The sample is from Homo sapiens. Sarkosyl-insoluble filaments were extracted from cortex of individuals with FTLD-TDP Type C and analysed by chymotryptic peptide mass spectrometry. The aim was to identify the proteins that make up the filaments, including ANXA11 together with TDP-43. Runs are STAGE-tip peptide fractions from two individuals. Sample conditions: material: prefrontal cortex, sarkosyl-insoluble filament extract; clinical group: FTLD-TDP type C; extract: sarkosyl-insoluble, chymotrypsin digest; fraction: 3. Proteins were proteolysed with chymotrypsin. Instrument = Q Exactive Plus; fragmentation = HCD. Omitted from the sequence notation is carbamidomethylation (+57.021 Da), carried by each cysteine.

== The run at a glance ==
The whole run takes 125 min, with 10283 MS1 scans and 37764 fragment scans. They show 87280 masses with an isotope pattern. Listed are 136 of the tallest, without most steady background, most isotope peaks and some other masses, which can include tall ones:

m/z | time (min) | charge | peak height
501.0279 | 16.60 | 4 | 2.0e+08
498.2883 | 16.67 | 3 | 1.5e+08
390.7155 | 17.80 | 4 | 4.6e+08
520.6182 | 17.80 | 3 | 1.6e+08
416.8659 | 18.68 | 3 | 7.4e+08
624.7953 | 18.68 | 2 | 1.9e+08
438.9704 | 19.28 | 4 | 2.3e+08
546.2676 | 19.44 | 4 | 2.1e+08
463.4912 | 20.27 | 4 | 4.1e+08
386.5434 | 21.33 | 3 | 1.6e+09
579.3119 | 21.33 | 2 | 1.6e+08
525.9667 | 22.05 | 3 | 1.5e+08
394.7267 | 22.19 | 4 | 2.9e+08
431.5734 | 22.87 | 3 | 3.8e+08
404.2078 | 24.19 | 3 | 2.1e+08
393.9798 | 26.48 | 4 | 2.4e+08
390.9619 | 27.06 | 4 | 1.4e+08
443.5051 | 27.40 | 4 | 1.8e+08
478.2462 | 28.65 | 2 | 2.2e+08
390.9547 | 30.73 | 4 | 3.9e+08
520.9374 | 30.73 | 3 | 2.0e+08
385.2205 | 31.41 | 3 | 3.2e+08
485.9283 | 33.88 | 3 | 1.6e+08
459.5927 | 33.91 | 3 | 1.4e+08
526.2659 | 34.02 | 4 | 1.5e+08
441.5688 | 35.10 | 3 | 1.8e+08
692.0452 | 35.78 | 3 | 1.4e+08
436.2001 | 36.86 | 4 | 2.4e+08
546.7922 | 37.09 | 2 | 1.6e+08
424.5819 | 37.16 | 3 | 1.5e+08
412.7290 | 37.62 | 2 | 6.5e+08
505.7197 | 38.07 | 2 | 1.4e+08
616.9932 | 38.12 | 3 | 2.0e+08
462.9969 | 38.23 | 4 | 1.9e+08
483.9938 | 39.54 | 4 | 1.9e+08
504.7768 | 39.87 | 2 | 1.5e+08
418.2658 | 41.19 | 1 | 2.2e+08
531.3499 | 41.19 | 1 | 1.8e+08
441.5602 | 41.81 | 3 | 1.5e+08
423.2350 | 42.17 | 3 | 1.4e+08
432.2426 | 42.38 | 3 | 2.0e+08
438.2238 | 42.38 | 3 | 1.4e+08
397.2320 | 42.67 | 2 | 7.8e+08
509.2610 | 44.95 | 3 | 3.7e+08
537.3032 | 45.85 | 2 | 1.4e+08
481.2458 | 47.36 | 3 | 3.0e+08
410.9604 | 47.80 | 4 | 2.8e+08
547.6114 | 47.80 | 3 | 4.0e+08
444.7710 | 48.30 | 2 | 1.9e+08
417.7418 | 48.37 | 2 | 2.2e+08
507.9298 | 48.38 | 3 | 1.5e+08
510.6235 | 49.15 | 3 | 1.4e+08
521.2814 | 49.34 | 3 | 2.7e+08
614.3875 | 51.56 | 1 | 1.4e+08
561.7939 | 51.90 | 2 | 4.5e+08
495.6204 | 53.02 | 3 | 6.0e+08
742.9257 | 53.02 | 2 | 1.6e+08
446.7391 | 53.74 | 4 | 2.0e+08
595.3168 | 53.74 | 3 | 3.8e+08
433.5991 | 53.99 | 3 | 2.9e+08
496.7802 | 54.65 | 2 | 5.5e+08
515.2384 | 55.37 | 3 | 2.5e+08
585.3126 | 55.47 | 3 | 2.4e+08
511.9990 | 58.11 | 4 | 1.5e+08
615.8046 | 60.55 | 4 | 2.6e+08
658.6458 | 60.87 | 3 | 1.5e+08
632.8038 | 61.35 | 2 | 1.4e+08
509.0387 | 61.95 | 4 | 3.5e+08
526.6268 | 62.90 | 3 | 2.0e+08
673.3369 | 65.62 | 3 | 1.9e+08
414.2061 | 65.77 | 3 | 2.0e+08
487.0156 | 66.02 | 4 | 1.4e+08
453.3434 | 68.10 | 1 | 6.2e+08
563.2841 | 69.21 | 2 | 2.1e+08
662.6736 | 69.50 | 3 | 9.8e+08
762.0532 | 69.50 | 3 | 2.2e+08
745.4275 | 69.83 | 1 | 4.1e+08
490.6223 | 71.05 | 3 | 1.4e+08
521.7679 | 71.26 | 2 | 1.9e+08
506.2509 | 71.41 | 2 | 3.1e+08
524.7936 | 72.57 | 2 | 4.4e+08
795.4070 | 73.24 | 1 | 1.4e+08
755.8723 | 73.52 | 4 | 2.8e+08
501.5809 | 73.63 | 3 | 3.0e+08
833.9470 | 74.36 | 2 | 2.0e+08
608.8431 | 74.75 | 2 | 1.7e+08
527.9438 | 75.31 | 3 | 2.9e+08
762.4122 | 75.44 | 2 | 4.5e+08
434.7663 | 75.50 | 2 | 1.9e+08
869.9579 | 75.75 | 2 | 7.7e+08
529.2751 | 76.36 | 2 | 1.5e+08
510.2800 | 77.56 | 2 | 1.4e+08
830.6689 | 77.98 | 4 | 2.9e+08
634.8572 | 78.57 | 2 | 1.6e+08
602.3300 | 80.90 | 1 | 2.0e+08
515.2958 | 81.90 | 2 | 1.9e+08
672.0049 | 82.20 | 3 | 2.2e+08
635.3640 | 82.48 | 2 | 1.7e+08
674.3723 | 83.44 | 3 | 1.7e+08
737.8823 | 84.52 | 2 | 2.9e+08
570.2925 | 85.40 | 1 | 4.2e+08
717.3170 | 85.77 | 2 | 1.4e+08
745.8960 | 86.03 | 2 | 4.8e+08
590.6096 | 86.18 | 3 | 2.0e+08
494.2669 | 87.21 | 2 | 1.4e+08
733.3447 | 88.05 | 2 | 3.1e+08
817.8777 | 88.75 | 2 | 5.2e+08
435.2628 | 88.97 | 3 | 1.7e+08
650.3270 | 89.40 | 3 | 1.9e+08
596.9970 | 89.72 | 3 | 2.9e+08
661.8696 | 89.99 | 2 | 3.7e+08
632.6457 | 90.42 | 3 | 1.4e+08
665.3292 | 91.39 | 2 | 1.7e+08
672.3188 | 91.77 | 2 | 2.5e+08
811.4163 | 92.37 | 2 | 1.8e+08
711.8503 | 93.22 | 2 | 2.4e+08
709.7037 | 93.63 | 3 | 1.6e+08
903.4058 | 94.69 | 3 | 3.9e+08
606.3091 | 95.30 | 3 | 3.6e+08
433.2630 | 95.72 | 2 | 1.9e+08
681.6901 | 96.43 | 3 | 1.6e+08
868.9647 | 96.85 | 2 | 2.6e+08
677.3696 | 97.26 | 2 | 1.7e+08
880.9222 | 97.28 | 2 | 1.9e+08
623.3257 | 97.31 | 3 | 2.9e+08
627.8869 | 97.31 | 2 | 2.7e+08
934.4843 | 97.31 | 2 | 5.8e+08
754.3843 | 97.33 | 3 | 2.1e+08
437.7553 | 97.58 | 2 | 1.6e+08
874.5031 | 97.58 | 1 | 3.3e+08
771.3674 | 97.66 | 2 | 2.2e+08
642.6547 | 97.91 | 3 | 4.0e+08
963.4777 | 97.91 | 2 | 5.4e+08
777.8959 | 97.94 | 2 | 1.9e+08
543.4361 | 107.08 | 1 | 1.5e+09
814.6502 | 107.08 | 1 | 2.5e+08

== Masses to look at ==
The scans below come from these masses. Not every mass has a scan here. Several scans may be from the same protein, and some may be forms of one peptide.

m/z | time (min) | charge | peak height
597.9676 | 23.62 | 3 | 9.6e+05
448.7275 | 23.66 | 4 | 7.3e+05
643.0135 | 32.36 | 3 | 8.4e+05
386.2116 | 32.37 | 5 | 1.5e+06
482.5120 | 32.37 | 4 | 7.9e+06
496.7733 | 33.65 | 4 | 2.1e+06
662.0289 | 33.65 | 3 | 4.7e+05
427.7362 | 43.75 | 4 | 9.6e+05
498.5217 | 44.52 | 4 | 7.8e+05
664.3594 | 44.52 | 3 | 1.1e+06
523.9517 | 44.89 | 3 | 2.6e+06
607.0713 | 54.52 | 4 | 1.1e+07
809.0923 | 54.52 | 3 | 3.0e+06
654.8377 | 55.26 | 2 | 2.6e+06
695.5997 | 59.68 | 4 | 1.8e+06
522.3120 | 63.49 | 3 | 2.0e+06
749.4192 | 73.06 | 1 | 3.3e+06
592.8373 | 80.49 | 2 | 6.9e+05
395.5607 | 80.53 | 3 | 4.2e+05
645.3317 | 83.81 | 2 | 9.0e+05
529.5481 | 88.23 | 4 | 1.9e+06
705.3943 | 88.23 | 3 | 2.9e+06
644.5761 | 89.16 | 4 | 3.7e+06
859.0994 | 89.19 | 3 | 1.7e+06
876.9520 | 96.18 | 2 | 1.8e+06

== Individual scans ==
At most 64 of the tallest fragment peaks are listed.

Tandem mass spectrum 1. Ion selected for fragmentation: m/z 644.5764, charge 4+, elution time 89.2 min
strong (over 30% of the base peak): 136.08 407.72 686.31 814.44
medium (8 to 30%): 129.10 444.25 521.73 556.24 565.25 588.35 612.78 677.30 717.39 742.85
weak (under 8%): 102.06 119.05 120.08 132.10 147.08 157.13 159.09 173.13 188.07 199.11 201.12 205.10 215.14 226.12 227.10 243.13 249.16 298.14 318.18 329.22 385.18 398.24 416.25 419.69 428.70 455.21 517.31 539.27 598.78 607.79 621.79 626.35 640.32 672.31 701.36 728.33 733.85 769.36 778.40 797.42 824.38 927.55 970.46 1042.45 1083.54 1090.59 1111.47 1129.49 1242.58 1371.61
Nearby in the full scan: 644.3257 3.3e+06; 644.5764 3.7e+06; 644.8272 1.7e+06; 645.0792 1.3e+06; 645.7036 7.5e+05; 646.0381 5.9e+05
Fragment matches: y1 +L = 132.10; y4 +QTR = 517.31; y5 +A = 588.35; y6 +E = 717.39; y7 +P = 814.44; y7++ = 407.72; y9 +YI = 1090.59; b5 = 539.27; b6 +T = 640.32; b7 +E = 769.36; b7++ = 385.18; b8++ +S = 428.70; b10 +AD = 1042.45; b10++ = 521.73; b11 +S = 1129.49; b11++ = 565.25; b12 +I = 1242.58; b12++ = 621.79; b13 +E = 1371.61; b13++ = 686.31; b14++ +I = 742.85; b15++ +Y = 824.38; b8-H2O++ = 419.69; b9-H2O++ = 455.21; b11-H2O = 1111.47; b11-H2O++ = 556.24; b12-H2O++ = 612.78; b13-H2O++ = 677.30; b14-H2O++ = 733.85; internal-SI-CO = 173.13; internal-PE-CO = 199.11; internal-SI = 201.12; internal-IE-CO = 215.14; internal-PE = 227.10; internal-IE = 243.13; internal-PEA = 298.14; imm. E = 102.06; imm. Y = 136.08
Best candidate: RHSSATESADSIEIYIPEAQTRL isolated at M+1 (prob. 99%)
From: Disks large-associated protein 3 (DLGAP3, O95886)

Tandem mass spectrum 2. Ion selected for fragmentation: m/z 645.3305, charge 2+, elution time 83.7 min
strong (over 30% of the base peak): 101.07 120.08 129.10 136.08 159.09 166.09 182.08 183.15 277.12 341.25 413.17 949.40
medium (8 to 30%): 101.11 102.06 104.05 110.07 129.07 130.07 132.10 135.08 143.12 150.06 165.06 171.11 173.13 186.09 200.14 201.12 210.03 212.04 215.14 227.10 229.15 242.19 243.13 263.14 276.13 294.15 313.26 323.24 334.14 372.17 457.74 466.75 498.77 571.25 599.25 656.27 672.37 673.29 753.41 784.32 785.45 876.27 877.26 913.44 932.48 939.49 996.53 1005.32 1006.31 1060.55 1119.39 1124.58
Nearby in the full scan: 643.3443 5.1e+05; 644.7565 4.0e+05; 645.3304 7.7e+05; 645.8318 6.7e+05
Fragment matches: y1 +F = 166.09; y2 +Q = 294.15; y8 = 949.40; b2 +KI = 242.19; b3 +V = 341.25; b7 = 753.41; b8 +W = 939.49; b10 +GQ = 1124.58; y2-H2O = 276.13; y2-NH3 = 277.12; y3-NH3 = 334.14; b3-H2O = 323.24; a1 = 101.11; a3 = 313.26; internal-WGQ = 372.17; internal-PEGE = 413.17; internal-PEGEW = 599.25; internal-PEGEWG = 656.27; imm. Q = 101.07; imm. E = 102.06; imm. F = 120.08; imm. W = 159.09
Best candidate: KIVPEGEWGQF (prob. 99%)
From: RNA cytosine C(5)-methyltransferase NSUN2 (NSUN2, Q08J23)

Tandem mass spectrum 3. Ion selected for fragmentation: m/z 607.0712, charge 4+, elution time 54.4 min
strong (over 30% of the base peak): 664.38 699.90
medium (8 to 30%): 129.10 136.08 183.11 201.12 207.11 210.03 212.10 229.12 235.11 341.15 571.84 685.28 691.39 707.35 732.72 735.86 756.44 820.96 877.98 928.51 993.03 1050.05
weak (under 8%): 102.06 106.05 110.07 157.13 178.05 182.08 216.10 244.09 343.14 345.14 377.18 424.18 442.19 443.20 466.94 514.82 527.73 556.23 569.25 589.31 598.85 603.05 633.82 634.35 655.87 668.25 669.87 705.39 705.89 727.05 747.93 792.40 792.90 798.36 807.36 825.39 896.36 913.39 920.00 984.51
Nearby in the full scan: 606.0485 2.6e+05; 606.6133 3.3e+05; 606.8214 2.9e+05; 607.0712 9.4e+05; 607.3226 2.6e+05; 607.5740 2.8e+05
Fragment matches: y8++ = 514.82; y9++ +N = 571.84; y11++ +NA = 664.38; y12++ +A = 699.90; y12+++ = 466.94; y13++ +I = 756.44; y14++ +E = 820.96; y15++ +N = 877.98; y16++ +T = 928.51; y17++ +E = 993.03; y18++ +N = 1050.05; y19+++ +P = 732.72; b2 +LD = 229.12; b5 +PNE = 569.25; b8 +TNE = 913.39; y10-NH3++ = 598.85; y11-NH3++ = 655.87; y12-NH3++ = 691.39; y13-NH3++ = 747.93; y16-NH3++ = 920.00; y17-NH3++ = 984.51; b8-NH3 = 896.36; a2 = 201.12; internal-PN = 212.10; internal-TN = 216.10; internal-NE = 244.09; internal-PNE = 341.15; internal-NET = 345.14; internal-PNET = 442.19; internal-PNETN = 556.23; internal-PNETNE = 685.28; imm. E = 102.06
Best candidate: LDPNETNEIANANSRQQIRKL isolated at M+1 (prob. 99%)
From: Large ribosomal subunit protein eL19 (RPL19, P84098)

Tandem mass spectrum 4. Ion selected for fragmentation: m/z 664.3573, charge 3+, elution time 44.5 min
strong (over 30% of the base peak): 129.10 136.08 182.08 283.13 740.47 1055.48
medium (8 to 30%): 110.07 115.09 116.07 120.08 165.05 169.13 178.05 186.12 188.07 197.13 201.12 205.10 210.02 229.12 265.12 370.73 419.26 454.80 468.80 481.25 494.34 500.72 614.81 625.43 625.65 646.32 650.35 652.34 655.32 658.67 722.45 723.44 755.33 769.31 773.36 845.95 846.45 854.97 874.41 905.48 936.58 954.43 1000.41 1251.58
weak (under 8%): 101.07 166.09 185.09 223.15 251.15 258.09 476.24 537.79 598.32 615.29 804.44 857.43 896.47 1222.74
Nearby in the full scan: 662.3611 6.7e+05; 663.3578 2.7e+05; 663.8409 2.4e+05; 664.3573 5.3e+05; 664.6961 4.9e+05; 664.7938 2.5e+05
Fragment matches: y1 +Y = 182.08; y2 +T = 283.13; y7 = 769.31; y9 +GK = 954.43; y10 +T = 1055.48; y12 +PV = 1251.58; b6 = 625.43; b7 +D = 740.47; b7++ = 370.73; b8++ +P = 419.26; b9 +V = 936.58; b9++ = 468.80; b12 +TGK = 1222.74; b16++ = 804.44; b17++ +T = 854.97; b18++ +T = 905.48; y2-H2O = 265.12; b5-H2O = 494.34; b7-H2O = 722.45; b7-NH3 = 723.44; b17-H2O++ = 845.95; b17-NH3++ = 846.45; internal-PV-CO = 169.13; internal-GK = 186.12; internal-PV = 197.13; internal-VT = 201.12; internal-ID = 229.12; internal-PC = 258.09; imm. Y = 136.08
Best candidate: KVGKVIDPVTGKPCAGTTY (prob. 99%)
From: Small ribosomal subunit protein uS17m (MRPS17, Q9Y2R5)

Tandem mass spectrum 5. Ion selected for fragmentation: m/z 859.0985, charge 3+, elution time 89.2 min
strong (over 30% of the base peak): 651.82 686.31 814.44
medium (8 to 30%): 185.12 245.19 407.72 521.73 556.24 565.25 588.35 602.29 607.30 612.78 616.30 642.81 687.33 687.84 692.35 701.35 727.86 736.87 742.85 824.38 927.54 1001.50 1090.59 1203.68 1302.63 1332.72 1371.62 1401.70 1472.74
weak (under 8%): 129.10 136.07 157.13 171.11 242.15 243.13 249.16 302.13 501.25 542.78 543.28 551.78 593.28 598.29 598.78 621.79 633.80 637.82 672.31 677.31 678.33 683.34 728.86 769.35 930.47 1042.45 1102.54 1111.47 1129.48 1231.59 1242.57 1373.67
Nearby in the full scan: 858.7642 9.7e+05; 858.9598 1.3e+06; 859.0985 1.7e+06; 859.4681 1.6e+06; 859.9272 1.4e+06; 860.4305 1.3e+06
Fragment matches: y5 = 588.35; y7 +PE = 814.44; y7++ = 407.72; y9 +YI = 1090.59; y10 +I = 1203.68; y11 +E = 1332.72; b7 = 769.35; b10 +SAD = 1042.45; b10++ = 521.73; b11 +S = 1129.48; b11++ = 565.25; b12 +I = 1242.57; b12++ = 621.79; b13 +E = 1371.62; b13++ = 686.31; b14++ +I = 742.85; b15++ +Y = 824.38; b11-H2O = 1111.47; b11-H2O++ = 556.24; b12-H2O++ = 612.78; b13-H2O++ = 677.31; internal-ATE = 302.13
Best candidate: RHSSATESADSIEIYIPEAQTRL isolated at M+1 (prob. 90%)
From: Disks large-associated protein 3 (DLGAP3, O95886)

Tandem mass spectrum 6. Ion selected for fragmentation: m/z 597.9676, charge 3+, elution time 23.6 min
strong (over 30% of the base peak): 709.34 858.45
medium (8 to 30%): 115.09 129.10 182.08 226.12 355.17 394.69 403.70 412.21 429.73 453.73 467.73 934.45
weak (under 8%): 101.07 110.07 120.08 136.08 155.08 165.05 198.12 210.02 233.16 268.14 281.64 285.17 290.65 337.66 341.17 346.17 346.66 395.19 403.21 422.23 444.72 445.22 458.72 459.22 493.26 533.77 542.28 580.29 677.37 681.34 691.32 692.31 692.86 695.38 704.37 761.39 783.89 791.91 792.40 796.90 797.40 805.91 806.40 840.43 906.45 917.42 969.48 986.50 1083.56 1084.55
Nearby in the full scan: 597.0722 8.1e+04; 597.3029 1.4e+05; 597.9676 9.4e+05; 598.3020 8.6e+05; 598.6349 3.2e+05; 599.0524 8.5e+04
Fragment matches: y1 +Y = 182.08; y6 = 704.37; y7 +G = 761.39; y8 +P = 858.45; y8++ = 429.73; y9 +Q = 986.50; y10 +P = 1083.56; y10++ = 542.28; b2 +QR = 285.17; b3 +H = 422.23; b4 +A = 493.26; b5 +S = 580.29; b5++ = 290.65; b6 +E = 709.34; b6++ = 355.17; b7++ +P = 403.70; b8 +Q = 934.45; b8++ = 467.73; b15++ = 805.91; y8-H2O = 840.43; y9-NH3 = 969.48; y10-NH3++ = 533.77; b2-NH3 = 268.14; b5-H2O++ = 281.64; b6-H2O = 691.32; b6-NH3 = 692.31; b6-H2O++ = 346.17; b7-H2O++ = 394.69; b7-NH3++ = 395.19; b8-NH3 = 917.42; b8-H2O++ = 458.72; b8-NH3++ = 459.22; b15-H2O++ = 796.90; b15-NH3++ = 797.40; a1 = 101.07; a6 = 681.34; a8 = 906.45; internal-PG = 155.08; internal-PQ-CO = 198.12; internal-PQ = 226.12; imm. H = 110.07; imm. Y = 136.08; b15++ isotope = 806.40
Best candidate: QRHASEPQPGPRAPTY (prob. 99%)
From: Disks large-associated protein 3 (DLGAP3, O95886)

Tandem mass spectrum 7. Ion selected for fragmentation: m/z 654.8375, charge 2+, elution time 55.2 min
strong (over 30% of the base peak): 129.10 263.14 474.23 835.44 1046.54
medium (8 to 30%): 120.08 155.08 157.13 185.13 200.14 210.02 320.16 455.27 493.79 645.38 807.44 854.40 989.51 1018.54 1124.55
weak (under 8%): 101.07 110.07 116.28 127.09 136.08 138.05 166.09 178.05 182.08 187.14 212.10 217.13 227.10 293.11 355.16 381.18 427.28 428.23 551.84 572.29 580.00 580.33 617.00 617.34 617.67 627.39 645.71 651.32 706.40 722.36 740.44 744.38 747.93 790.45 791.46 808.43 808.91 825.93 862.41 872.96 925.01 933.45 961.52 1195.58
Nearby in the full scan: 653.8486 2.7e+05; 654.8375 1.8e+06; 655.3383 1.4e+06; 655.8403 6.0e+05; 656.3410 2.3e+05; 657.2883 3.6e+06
Fragment matches: y1 +F = 166.09; y2 +P = 263.14; y3 +G = 320.16; y5 +PG = 474.23; y9 = 854.40; y12 +GGR = 1124.55; y13 +A = 1195.58; b2 +LA = 185.13; b5 +GGR = 455.27; b8 +PPG = 706.40; b9 +E = 835.44; b11 +PG = 989.51; b12 +G = 1046.54; b13++ +P = 572.29; a2 = 157.13; a5 = 427.28; a9 = 807.44; a11 = 961.52; a12 = 1018.54; internal-PG-CO = 127.09; internal-PG = 155.08; internal-PGG = 212.10; internal-EP = 227.10; internal-PPGE = 381.18; imm. F = 120.08
Best candidate: LAGGRPPGEPGGPF (prob. 99%)
From: Disks large-associated protein 3 (DLGAP3, O95886)

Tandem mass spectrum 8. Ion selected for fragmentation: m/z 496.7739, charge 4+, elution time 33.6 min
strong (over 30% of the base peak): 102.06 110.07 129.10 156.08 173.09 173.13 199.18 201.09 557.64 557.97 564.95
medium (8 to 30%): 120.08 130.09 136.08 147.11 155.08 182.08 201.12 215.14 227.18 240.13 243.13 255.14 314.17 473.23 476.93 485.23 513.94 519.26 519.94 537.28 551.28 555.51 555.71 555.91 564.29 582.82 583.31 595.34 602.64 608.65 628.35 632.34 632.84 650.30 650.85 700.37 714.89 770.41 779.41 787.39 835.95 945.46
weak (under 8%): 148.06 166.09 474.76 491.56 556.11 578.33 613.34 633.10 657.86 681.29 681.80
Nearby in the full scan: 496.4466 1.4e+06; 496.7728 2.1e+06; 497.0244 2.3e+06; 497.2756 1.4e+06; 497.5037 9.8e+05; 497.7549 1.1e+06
Fragment matches: y1 +H = 156.08; y2 +V = 255.14; y7 = 787.39; y9 +SA = 945.46; y9++ = 473.23; y10++ +K = 537.28; y12++ +NL = 650.85; y13++ +K = 714.89; y13+++ = 476.93; y14++ +E = 779.41; y14+++ = 519.94; y15++ +I = 835.95; y15+++ = 557.64; y16+++ +I = 595.34; b2 +AE = 201.09; b3 +I = 314.17; y14-H2O++ = 770.41; a2 = 173.09; internal-II-CO = 199.18; internal-EI-CO = 215.14; internal-II = 227.18; internal-EI = 243.13; imm. E = 102.06; imm. H = 110.07; y15+++ isotope = 557.97
Best candidate: AEIIEKNLKSASSKTEVH (prob. 99%)
From: Cytosol aminopeptidase (LAP3, P28838)

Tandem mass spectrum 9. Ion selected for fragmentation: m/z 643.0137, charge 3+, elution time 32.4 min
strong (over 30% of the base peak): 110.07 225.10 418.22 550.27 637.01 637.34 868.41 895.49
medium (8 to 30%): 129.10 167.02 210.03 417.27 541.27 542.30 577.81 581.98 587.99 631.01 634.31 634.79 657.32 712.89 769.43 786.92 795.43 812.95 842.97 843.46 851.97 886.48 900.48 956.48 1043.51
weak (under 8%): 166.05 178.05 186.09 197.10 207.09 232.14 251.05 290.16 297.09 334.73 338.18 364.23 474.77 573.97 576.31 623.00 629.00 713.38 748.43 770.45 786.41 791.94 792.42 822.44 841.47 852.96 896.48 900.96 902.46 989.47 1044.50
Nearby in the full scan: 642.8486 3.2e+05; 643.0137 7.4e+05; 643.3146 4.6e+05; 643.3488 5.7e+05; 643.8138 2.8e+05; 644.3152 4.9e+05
Fragment matches: y6++ = 417.27; y7++ +D = 474.77; y13++ = 795.43; y14++ +I = 851.97; y15++ +S = 895.49; b2 +HS = 225.10; b3 +I = 338.18; y13-H2O++ = 786.41; y13-NH3++ = 786.92; y14-H2O++ = 842.97; y14-NH3++ = 843.46; y15-H2O++ = 886.48; b2-H2O = 207.09; a2 = 197.10; precursor-H2O+++ = 637.01; precursor-NH3+++ = 637.34; imm. H = 110.07
Best candidate: HSIGVQVEEDKRRARF (prob. 90%)
From: Disks large-associated protein 3 (DLGAP3, O95886)

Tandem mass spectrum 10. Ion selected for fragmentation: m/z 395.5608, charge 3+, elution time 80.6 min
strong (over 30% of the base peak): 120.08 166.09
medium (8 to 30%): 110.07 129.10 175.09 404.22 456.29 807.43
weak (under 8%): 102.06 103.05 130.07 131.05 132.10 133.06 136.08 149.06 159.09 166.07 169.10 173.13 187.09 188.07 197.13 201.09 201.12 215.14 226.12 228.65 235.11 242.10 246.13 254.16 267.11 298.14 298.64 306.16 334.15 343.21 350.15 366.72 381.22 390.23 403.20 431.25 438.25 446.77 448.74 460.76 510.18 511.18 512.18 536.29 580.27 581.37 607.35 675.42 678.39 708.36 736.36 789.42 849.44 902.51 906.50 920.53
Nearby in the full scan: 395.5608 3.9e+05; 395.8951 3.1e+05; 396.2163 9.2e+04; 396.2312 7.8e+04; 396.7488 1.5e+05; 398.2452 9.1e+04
Fragment matches: y1 +F = 166.09; b5 = 607.35; b6 +A = 678.39; b7 +E = 807.43; b7++ = 404.22; b8 +I = 920.53; b8++ = 460.76; b7-H2O = 789.42; b8-H2O = 902.51; internal-AE = 201.09; internal-HE = 267.11; imm. E = 102.06; imm. H = 110.07; imm. F = 120.08
Best candidate: VKHELAEIVF (prob. 99%)
From: Small ribosomal subunit protein uS17m (MRPS17, Q9Y2R5)

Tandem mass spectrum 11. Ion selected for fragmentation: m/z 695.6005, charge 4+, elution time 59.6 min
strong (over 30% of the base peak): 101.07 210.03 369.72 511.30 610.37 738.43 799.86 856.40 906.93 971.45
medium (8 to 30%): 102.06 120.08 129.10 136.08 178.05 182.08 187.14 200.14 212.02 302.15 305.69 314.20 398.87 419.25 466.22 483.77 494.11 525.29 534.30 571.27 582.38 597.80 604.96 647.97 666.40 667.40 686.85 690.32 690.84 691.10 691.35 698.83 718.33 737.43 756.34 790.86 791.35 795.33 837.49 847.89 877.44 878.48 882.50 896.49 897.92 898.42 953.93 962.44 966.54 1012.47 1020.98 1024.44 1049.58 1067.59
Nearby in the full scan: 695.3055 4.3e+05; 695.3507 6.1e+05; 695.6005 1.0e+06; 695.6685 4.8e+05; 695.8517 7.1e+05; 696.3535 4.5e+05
Fragment matches: y9++ = 597.80; y9+++ = 398.87; y11++ +SD = 698.83; y11+++ = 466.22; y12++ +D = 756.34; y13++ +S = 799.86; y14++ +I = 856.40; y14+++ = 571.27; y15++ +T = 906.93; y15+++ = 604.96; y16++ +E = 971.45; y16+++ = 647.97; y17++ +V = 1020.98; b5 = 511.30; b6 +V = 610.37; b6++ = 305.69; b7 +Q = 738.43; b7++ = 369.72; b8 +V = 837.49; b8++ = 419.25; b9 +E = 966.54; b9++ = 483.77; b10 +T = 1067.59; b10++ = 534.30; y11-NH3++ = 690.32; y13-H2O++ = 790.86; y13-NH3++ = 791.35; y14-NH3++ = 847.89; y15-H2O++ = 897.92; y15-NH3++ = 898.42; y16-H2O++ = 962.44; y17-NH3++ = 1012.47; b10-H2O = 1049.58; b10-H2O++ = 525.29; a6 = 582.38; precursor-H2O++++ = 690.84; precursor-NH3++++ = 691.10; imm. Q = 101.07; imm. E = 102.06; imm. F = 120.08; precursor-NH3++++ isotope = 691.35
Best candidate: RPSIGVQVETISDSDTENRSRREF isolated at M+1 (prob. 90%)
From: Disks large-associated protein 3 (DLGAP3, O95886)

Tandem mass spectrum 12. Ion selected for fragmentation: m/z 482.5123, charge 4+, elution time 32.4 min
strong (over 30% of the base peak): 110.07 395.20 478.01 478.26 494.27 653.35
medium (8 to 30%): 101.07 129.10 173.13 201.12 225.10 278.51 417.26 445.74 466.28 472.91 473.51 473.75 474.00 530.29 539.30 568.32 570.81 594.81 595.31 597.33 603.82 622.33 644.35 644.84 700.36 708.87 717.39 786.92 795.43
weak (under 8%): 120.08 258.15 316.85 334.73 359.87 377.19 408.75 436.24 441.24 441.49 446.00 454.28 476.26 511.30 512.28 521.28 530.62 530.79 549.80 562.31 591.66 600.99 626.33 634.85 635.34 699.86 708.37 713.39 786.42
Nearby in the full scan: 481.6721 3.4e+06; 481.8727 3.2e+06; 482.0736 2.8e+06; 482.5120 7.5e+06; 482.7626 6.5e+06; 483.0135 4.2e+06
Same neutral mass as scan 9, in a different charge state and at about the same time. Recurring here: scan 9's b2, y6++ and y13++.
Fragment matches: y6++ = 417.26; y6+++ = 278.51; y7+++ +D = 316.85; y8++ +E = 539.30; y8+++ = 359.87; y9++ +E = 603.82; y10++ +V = 653.35; y11++ +Q = 717.39; y13++ +GV = 795.43; y13+++ = 530.62; y14+++ +I = 568.32; y15+++ +S = 597.33; b2 +HS = 225.10; b4 +IG = 395.20; b5 +V = 494.27; b6 +Q = 622.33; y6-NH3++ = 408.75; y8-H2O++ = 530.29; y8-NH3++ = 530.79; y9-H2O++ = 594.81; y9-NH3++ = 595.31; y10-H2O++ = 644.35; y10-NH3++ = 644.84; y11-H2O++ = 708.37; y11-NH3++ = 708.87; y13-H2O++ = 786.42; y13-NH3++ = 786.92; b4-H2O = 377.19; b5-H2O = 476.26; a5 = 466.28; precursor-H2O++++ = 478.01; precursor-NH3++++ = 478.26; internal-SI-CO = 173.13; internal-SI = 201.12; internal-SIG = 258.15; imm. Q = 101.07; imm. H = 110.07; imm. F = 120.08
Best candidate: HSIGVQVEEDKRRARF (prob. 99%)
From: Disks large-associated protein 3 (DLGAP3, O95886)

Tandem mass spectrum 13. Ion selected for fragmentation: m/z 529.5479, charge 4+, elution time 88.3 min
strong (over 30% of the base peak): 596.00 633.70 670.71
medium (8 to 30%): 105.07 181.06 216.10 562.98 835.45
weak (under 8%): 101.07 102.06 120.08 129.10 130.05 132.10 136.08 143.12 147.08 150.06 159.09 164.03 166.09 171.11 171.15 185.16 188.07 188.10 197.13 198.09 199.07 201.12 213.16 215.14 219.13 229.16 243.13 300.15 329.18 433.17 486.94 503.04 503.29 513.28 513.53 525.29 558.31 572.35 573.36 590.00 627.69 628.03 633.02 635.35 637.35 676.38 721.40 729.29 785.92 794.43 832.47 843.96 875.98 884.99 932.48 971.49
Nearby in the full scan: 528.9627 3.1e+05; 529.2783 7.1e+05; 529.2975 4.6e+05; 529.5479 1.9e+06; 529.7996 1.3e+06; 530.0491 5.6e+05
Fragment matches: y1 +L = 132.10; y2 +S = 219.13; y9 = 932.48; y13+++ = 486.94; y14++ +E = 794.43; y15++ +V = 843.96; y15+++ = 562.98; y16+++ +V = 596.00; y17+++ +L = 633.70; y18+++ +Q = 676.38; b2 +SQ = 216.10; b3 +L = 329.18; y2-H2O = 201.12; y13-NH3++ = 721.40; y14-NH3++ = 785.92; y15-NH3++ = 835.45; y16-NH3++ = 884.99; b2-H2O = 198.09; b2-NH3 = 199.07; a2 = 188.10; internal-LG-CO = 143.12; internal-LG = 171.11; internal-LV-CO = 185.16; internal-TI-H2O = 197.13; internal-LV = 213.16; internal-TI = 215.14; internal-LGE = 300.15; imm. Q = 101.07; imm. E = 102.06
Best candidate: SQLVVETIRRLGERNGSSL isolated at M+1 (prob. 99%)
From: Histone H1.10 (H1-10, Q92522)

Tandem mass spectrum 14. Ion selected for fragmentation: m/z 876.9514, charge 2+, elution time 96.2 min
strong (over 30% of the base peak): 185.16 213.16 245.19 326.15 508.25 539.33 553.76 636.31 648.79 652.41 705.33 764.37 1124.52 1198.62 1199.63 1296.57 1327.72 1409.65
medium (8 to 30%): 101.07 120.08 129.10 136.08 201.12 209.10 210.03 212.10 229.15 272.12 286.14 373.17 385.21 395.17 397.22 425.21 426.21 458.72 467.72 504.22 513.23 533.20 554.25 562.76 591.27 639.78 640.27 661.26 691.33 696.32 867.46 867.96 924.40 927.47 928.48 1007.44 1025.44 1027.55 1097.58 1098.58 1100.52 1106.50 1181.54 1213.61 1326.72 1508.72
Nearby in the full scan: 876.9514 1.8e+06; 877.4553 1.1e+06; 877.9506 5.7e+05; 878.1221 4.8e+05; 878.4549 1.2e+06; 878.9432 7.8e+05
Fragment matches: y2 +LL = 245.19; b2 +AH = 209.10; b4 +DA = 395.17; b5 +L = 508.25; b6 +Q = 636.31; b7 +Q = 764.37; b8 +C = 924.40; b9 +T = 1025.44; b9++ = 513.23; b10 +V = 1124.52; b10++ = 562.76; b11 +G = 1181.54; b11++ = 591.27; b12 +D = 1296.57; b12++ = 648.79; b13 +I = 1409.65; b13++ = 705.33; b14 +V = 1508.72; b9-H2O = 1007.44; b9-H2O++ = 504.22; b10-H2O = 1106.50; b10-H2O++ = 553.76; b10-NH3++ = 554.25; b12-H2O++ = 639.78; b12-NH3++ = 640.27; b13-H2O++ = 696.32; internal-IV-CO = 185.16; internal-TV = 201.12; internal-IV = 213.16; internal-VGD = 272.12; internal-GDI = 286.14; internal-TVGD = 373.17; internal-VGDI = 385.21; imm. Q = 101.07
Best candidate: AHDALQQCTVGDIVLL (prob. 99%)
From: Small ribosomal subunit protein uS17m (MRPS17, Q9Y2R5)

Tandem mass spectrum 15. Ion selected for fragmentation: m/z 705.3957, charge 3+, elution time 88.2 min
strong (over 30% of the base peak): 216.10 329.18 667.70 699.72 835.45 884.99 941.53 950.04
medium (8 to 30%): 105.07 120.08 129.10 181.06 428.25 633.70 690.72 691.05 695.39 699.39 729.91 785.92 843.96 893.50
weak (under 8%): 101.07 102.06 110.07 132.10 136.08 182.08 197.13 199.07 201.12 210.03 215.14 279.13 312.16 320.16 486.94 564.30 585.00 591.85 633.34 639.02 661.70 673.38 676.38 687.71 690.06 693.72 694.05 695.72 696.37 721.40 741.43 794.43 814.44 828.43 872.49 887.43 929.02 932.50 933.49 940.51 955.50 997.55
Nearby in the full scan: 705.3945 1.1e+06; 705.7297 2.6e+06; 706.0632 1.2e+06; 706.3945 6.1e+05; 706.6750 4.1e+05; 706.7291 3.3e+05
Fragment matches: y1 +L = 132.10; y6 = 633.34; y13++ = 729.91; y14++ +E = 794.43; y15++ +V = 843.96; y16++ +V = 893.50; y17++ +L = 950.04; y17+++ = 633.70; y18+++ +Q = 676.38; b2 +SQ = 216.10; b3 +L = 329.18; b4 +V = 428.25; b10++ = 591.85; b13++ +LGE = 741.43; y2-H2O = 201.12; y13-NH3++ = 721.40; y14-NH3++ = 785.92; y15-NH3++ = 835.45; y16-NH3++ = 884.99; y17-NH3++ = 941.53; b2-NH3 = 199.07; b3-NH3 = 312.16; precursor-H2O+++ = 699.39; precursor-NH3+++ = 699.72; internal-TI-H2O = 197.13; internal-TI = 215.14; imm. Q = 101.07; imm. E = 102.06
Best candidate: SQLVVETIRRLGERNGSSL (prob. 90%)
From: Histone H1.10 (H1-10, Q92522)

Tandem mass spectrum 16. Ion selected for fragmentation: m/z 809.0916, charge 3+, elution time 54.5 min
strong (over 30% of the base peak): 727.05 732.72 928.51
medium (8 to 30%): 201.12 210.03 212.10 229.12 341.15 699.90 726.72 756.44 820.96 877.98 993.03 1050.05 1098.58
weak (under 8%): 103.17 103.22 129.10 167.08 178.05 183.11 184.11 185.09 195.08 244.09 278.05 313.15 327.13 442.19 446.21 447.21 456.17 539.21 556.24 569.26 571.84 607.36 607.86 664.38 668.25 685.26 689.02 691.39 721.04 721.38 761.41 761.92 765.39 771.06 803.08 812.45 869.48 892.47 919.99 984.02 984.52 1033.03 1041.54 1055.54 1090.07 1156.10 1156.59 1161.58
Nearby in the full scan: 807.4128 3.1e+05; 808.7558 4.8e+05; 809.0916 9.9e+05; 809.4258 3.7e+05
Fragment matches: y9++ = 571.84; y10++ +A = 607.36; y11++ +N = 664.38; y12++ +A = 699.90; y13++ +I = 756.44; y14++ +E = 820.96; y15++ +N = 877.98; y16++ +T = 928.51; y17++ +E = 993.03; y18++ +N = 1050.05; y19++ +P = 1098.58; y19+++ = 732.72; y20+++ +D = 771.06; b2 +LD = 229.12; b5 +PNE = 569.26; y12-NH3++ = 691.39; y14-NH3++ = 812.45; y15-NH3++ = 869.48; y16-NH3++ = 919.99; y17-H2O++ = 984.02; y17-NH3++ = 984.52; y18-NH3++ = 1041.54; y19-NH3++ = 1090.07; a2 = 201.12; precursor-NH3+++ = 803.08; internal-PN-CO = 184.11; internal-PN = 212.10; internal-NE = 244.09; internal-DPN = 327.13; internal-PNE = 341.15; internal-PNET = 442.19; internal-DPNE = 456.17; internal-PNETN = 556.24
Best candidate: LDPNETNEIANANSRQQIRKL isolated at M+1 (prob. 99%)
From: Large ribosomal subunit protein eL19 (RPL19, P84098)

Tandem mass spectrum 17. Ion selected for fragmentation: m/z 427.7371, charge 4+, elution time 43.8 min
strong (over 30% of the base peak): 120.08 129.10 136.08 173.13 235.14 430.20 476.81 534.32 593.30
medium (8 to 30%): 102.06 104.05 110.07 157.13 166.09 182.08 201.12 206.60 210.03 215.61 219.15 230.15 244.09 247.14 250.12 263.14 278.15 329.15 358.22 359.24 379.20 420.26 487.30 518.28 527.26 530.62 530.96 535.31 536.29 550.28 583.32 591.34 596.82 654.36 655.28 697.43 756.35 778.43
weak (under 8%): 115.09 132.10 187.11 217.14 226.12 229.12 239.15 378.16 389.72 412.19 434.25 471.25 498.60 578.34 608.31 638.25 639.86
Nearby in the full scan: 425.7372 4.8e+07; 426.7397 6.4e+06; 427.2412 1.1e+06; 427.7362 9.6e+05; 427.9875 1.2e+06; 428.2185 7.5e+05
Fragment matches: y1 +L = 132.10; y3 +AR = 359.24; y4 +Q = 487.30; y6 +PI = 697.43; y8++ +VR = 476.81; y9++ +D = 534.32; y10++ +N = 591.34; y11++ +P = 639.86; y14+++ +GRD = 536.29; b4 = 430.20; b4++ = 215.61; b4-H2O = 412.19; b4-H2O++ = 206.60; internal-GRD = 329.15
Best candidate: TGRDPNDVRPIQARL (prob. 99%)
From: Pinin (PNN, Q9H307)

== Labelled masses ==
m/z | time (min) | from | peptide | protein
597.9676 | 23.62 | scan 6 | QRHASEPQPGPRAPTY | DLGAP3
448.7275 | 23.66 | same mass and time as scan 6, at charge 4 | QRHASEPQPGPRAPTY | DLGAP3
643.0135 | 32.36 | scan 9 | HSIGVQVEEDKRRARF | DLGAP3
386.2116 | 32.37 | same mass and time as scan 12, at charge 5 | HSIGVQVEEDKRRARF | DLGAP3
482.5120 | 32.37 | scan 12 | HSIGVQVEEDKRRARF | DLGAP3
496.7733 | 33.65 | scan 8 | AEIIEKNLKSASSKTEVH | LAP3
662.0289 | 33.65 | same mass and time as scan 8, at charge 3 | AEIIEKNLKSASSKTEVH | LAP3
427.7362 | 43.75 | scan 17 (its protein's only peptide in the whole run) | TGRDPNDVRPIQARL | PNN (rests on one peptide)
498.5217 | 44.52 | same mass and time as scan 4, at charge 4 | KVGKVIDPVTGKPCAGTTY | MRPS17
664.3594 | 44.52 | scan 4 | KVGKVIDPVTGKPCAGTTY | MRPS17
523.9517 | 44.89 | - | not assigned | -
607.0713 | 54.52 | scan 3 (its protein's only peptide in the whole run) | LDPNETNEIANANSRQQIRKL isolated at M+1 | RPL19 (rests on one peptide)
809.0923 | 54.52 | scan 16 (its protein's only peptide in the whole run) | LDPNETNEIANANSRQQIRKL isolated at M+1 | RPL19 (rests on one peptide)
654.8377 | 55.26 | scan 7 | LAGGRPPGEPGGPF | DLGAP3
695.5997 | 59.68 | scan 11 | RPSIGVQVETISDSDTENRSRREF isolated at M+1 | DLGAP3
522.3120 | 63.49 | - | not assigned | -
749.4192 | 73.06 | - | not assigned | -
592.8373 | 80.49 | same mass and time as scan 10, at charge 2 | VKHELAEIVF | MRPS17
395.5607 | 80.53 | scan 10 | VKHELAEIVF | MRPS17
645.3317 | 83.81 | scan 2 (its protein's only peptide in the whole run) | KIVPEGEWGQF | NSUN2 (rests on one peptide)
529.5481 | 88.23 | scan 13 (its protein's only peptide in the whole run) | SQLVVETIRRLGERNGSSL isolated at M+1 | H1-10 (rests on one peptide)
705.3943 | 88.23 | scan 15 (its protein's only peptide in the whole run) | SQLVVETIRRLGERNGSSL | H1-10 (rests on one peptide)
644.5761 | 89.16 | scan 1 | RHSSATESADSIEIYIPEAQTRL isolated at M+1 | DLGAP3
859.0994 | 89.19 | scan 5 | RHSSATESADSIEIYIPEAQTRL isolated at M+1 | DLGAP3
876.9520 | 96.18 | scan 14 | AHDALQQCTVGDIVLL | MRPS17

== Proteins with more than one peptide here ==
- Scans 1, 5, 6, 7, 9, 11 and 12: 5 peptides of Disks large-associated protein 3 (DLGAP3, O95886). These scans cover residues 274-287, 632-671, 710-725 and 957-979 of its 979 residues.
- Scans 4, 10 and 14: 3 peptides of Small ribosomal subunit protein uS17m (MRPS17, Q9Y2R5). These scans cover residues 51-66 and 77-105 of its 130 residues.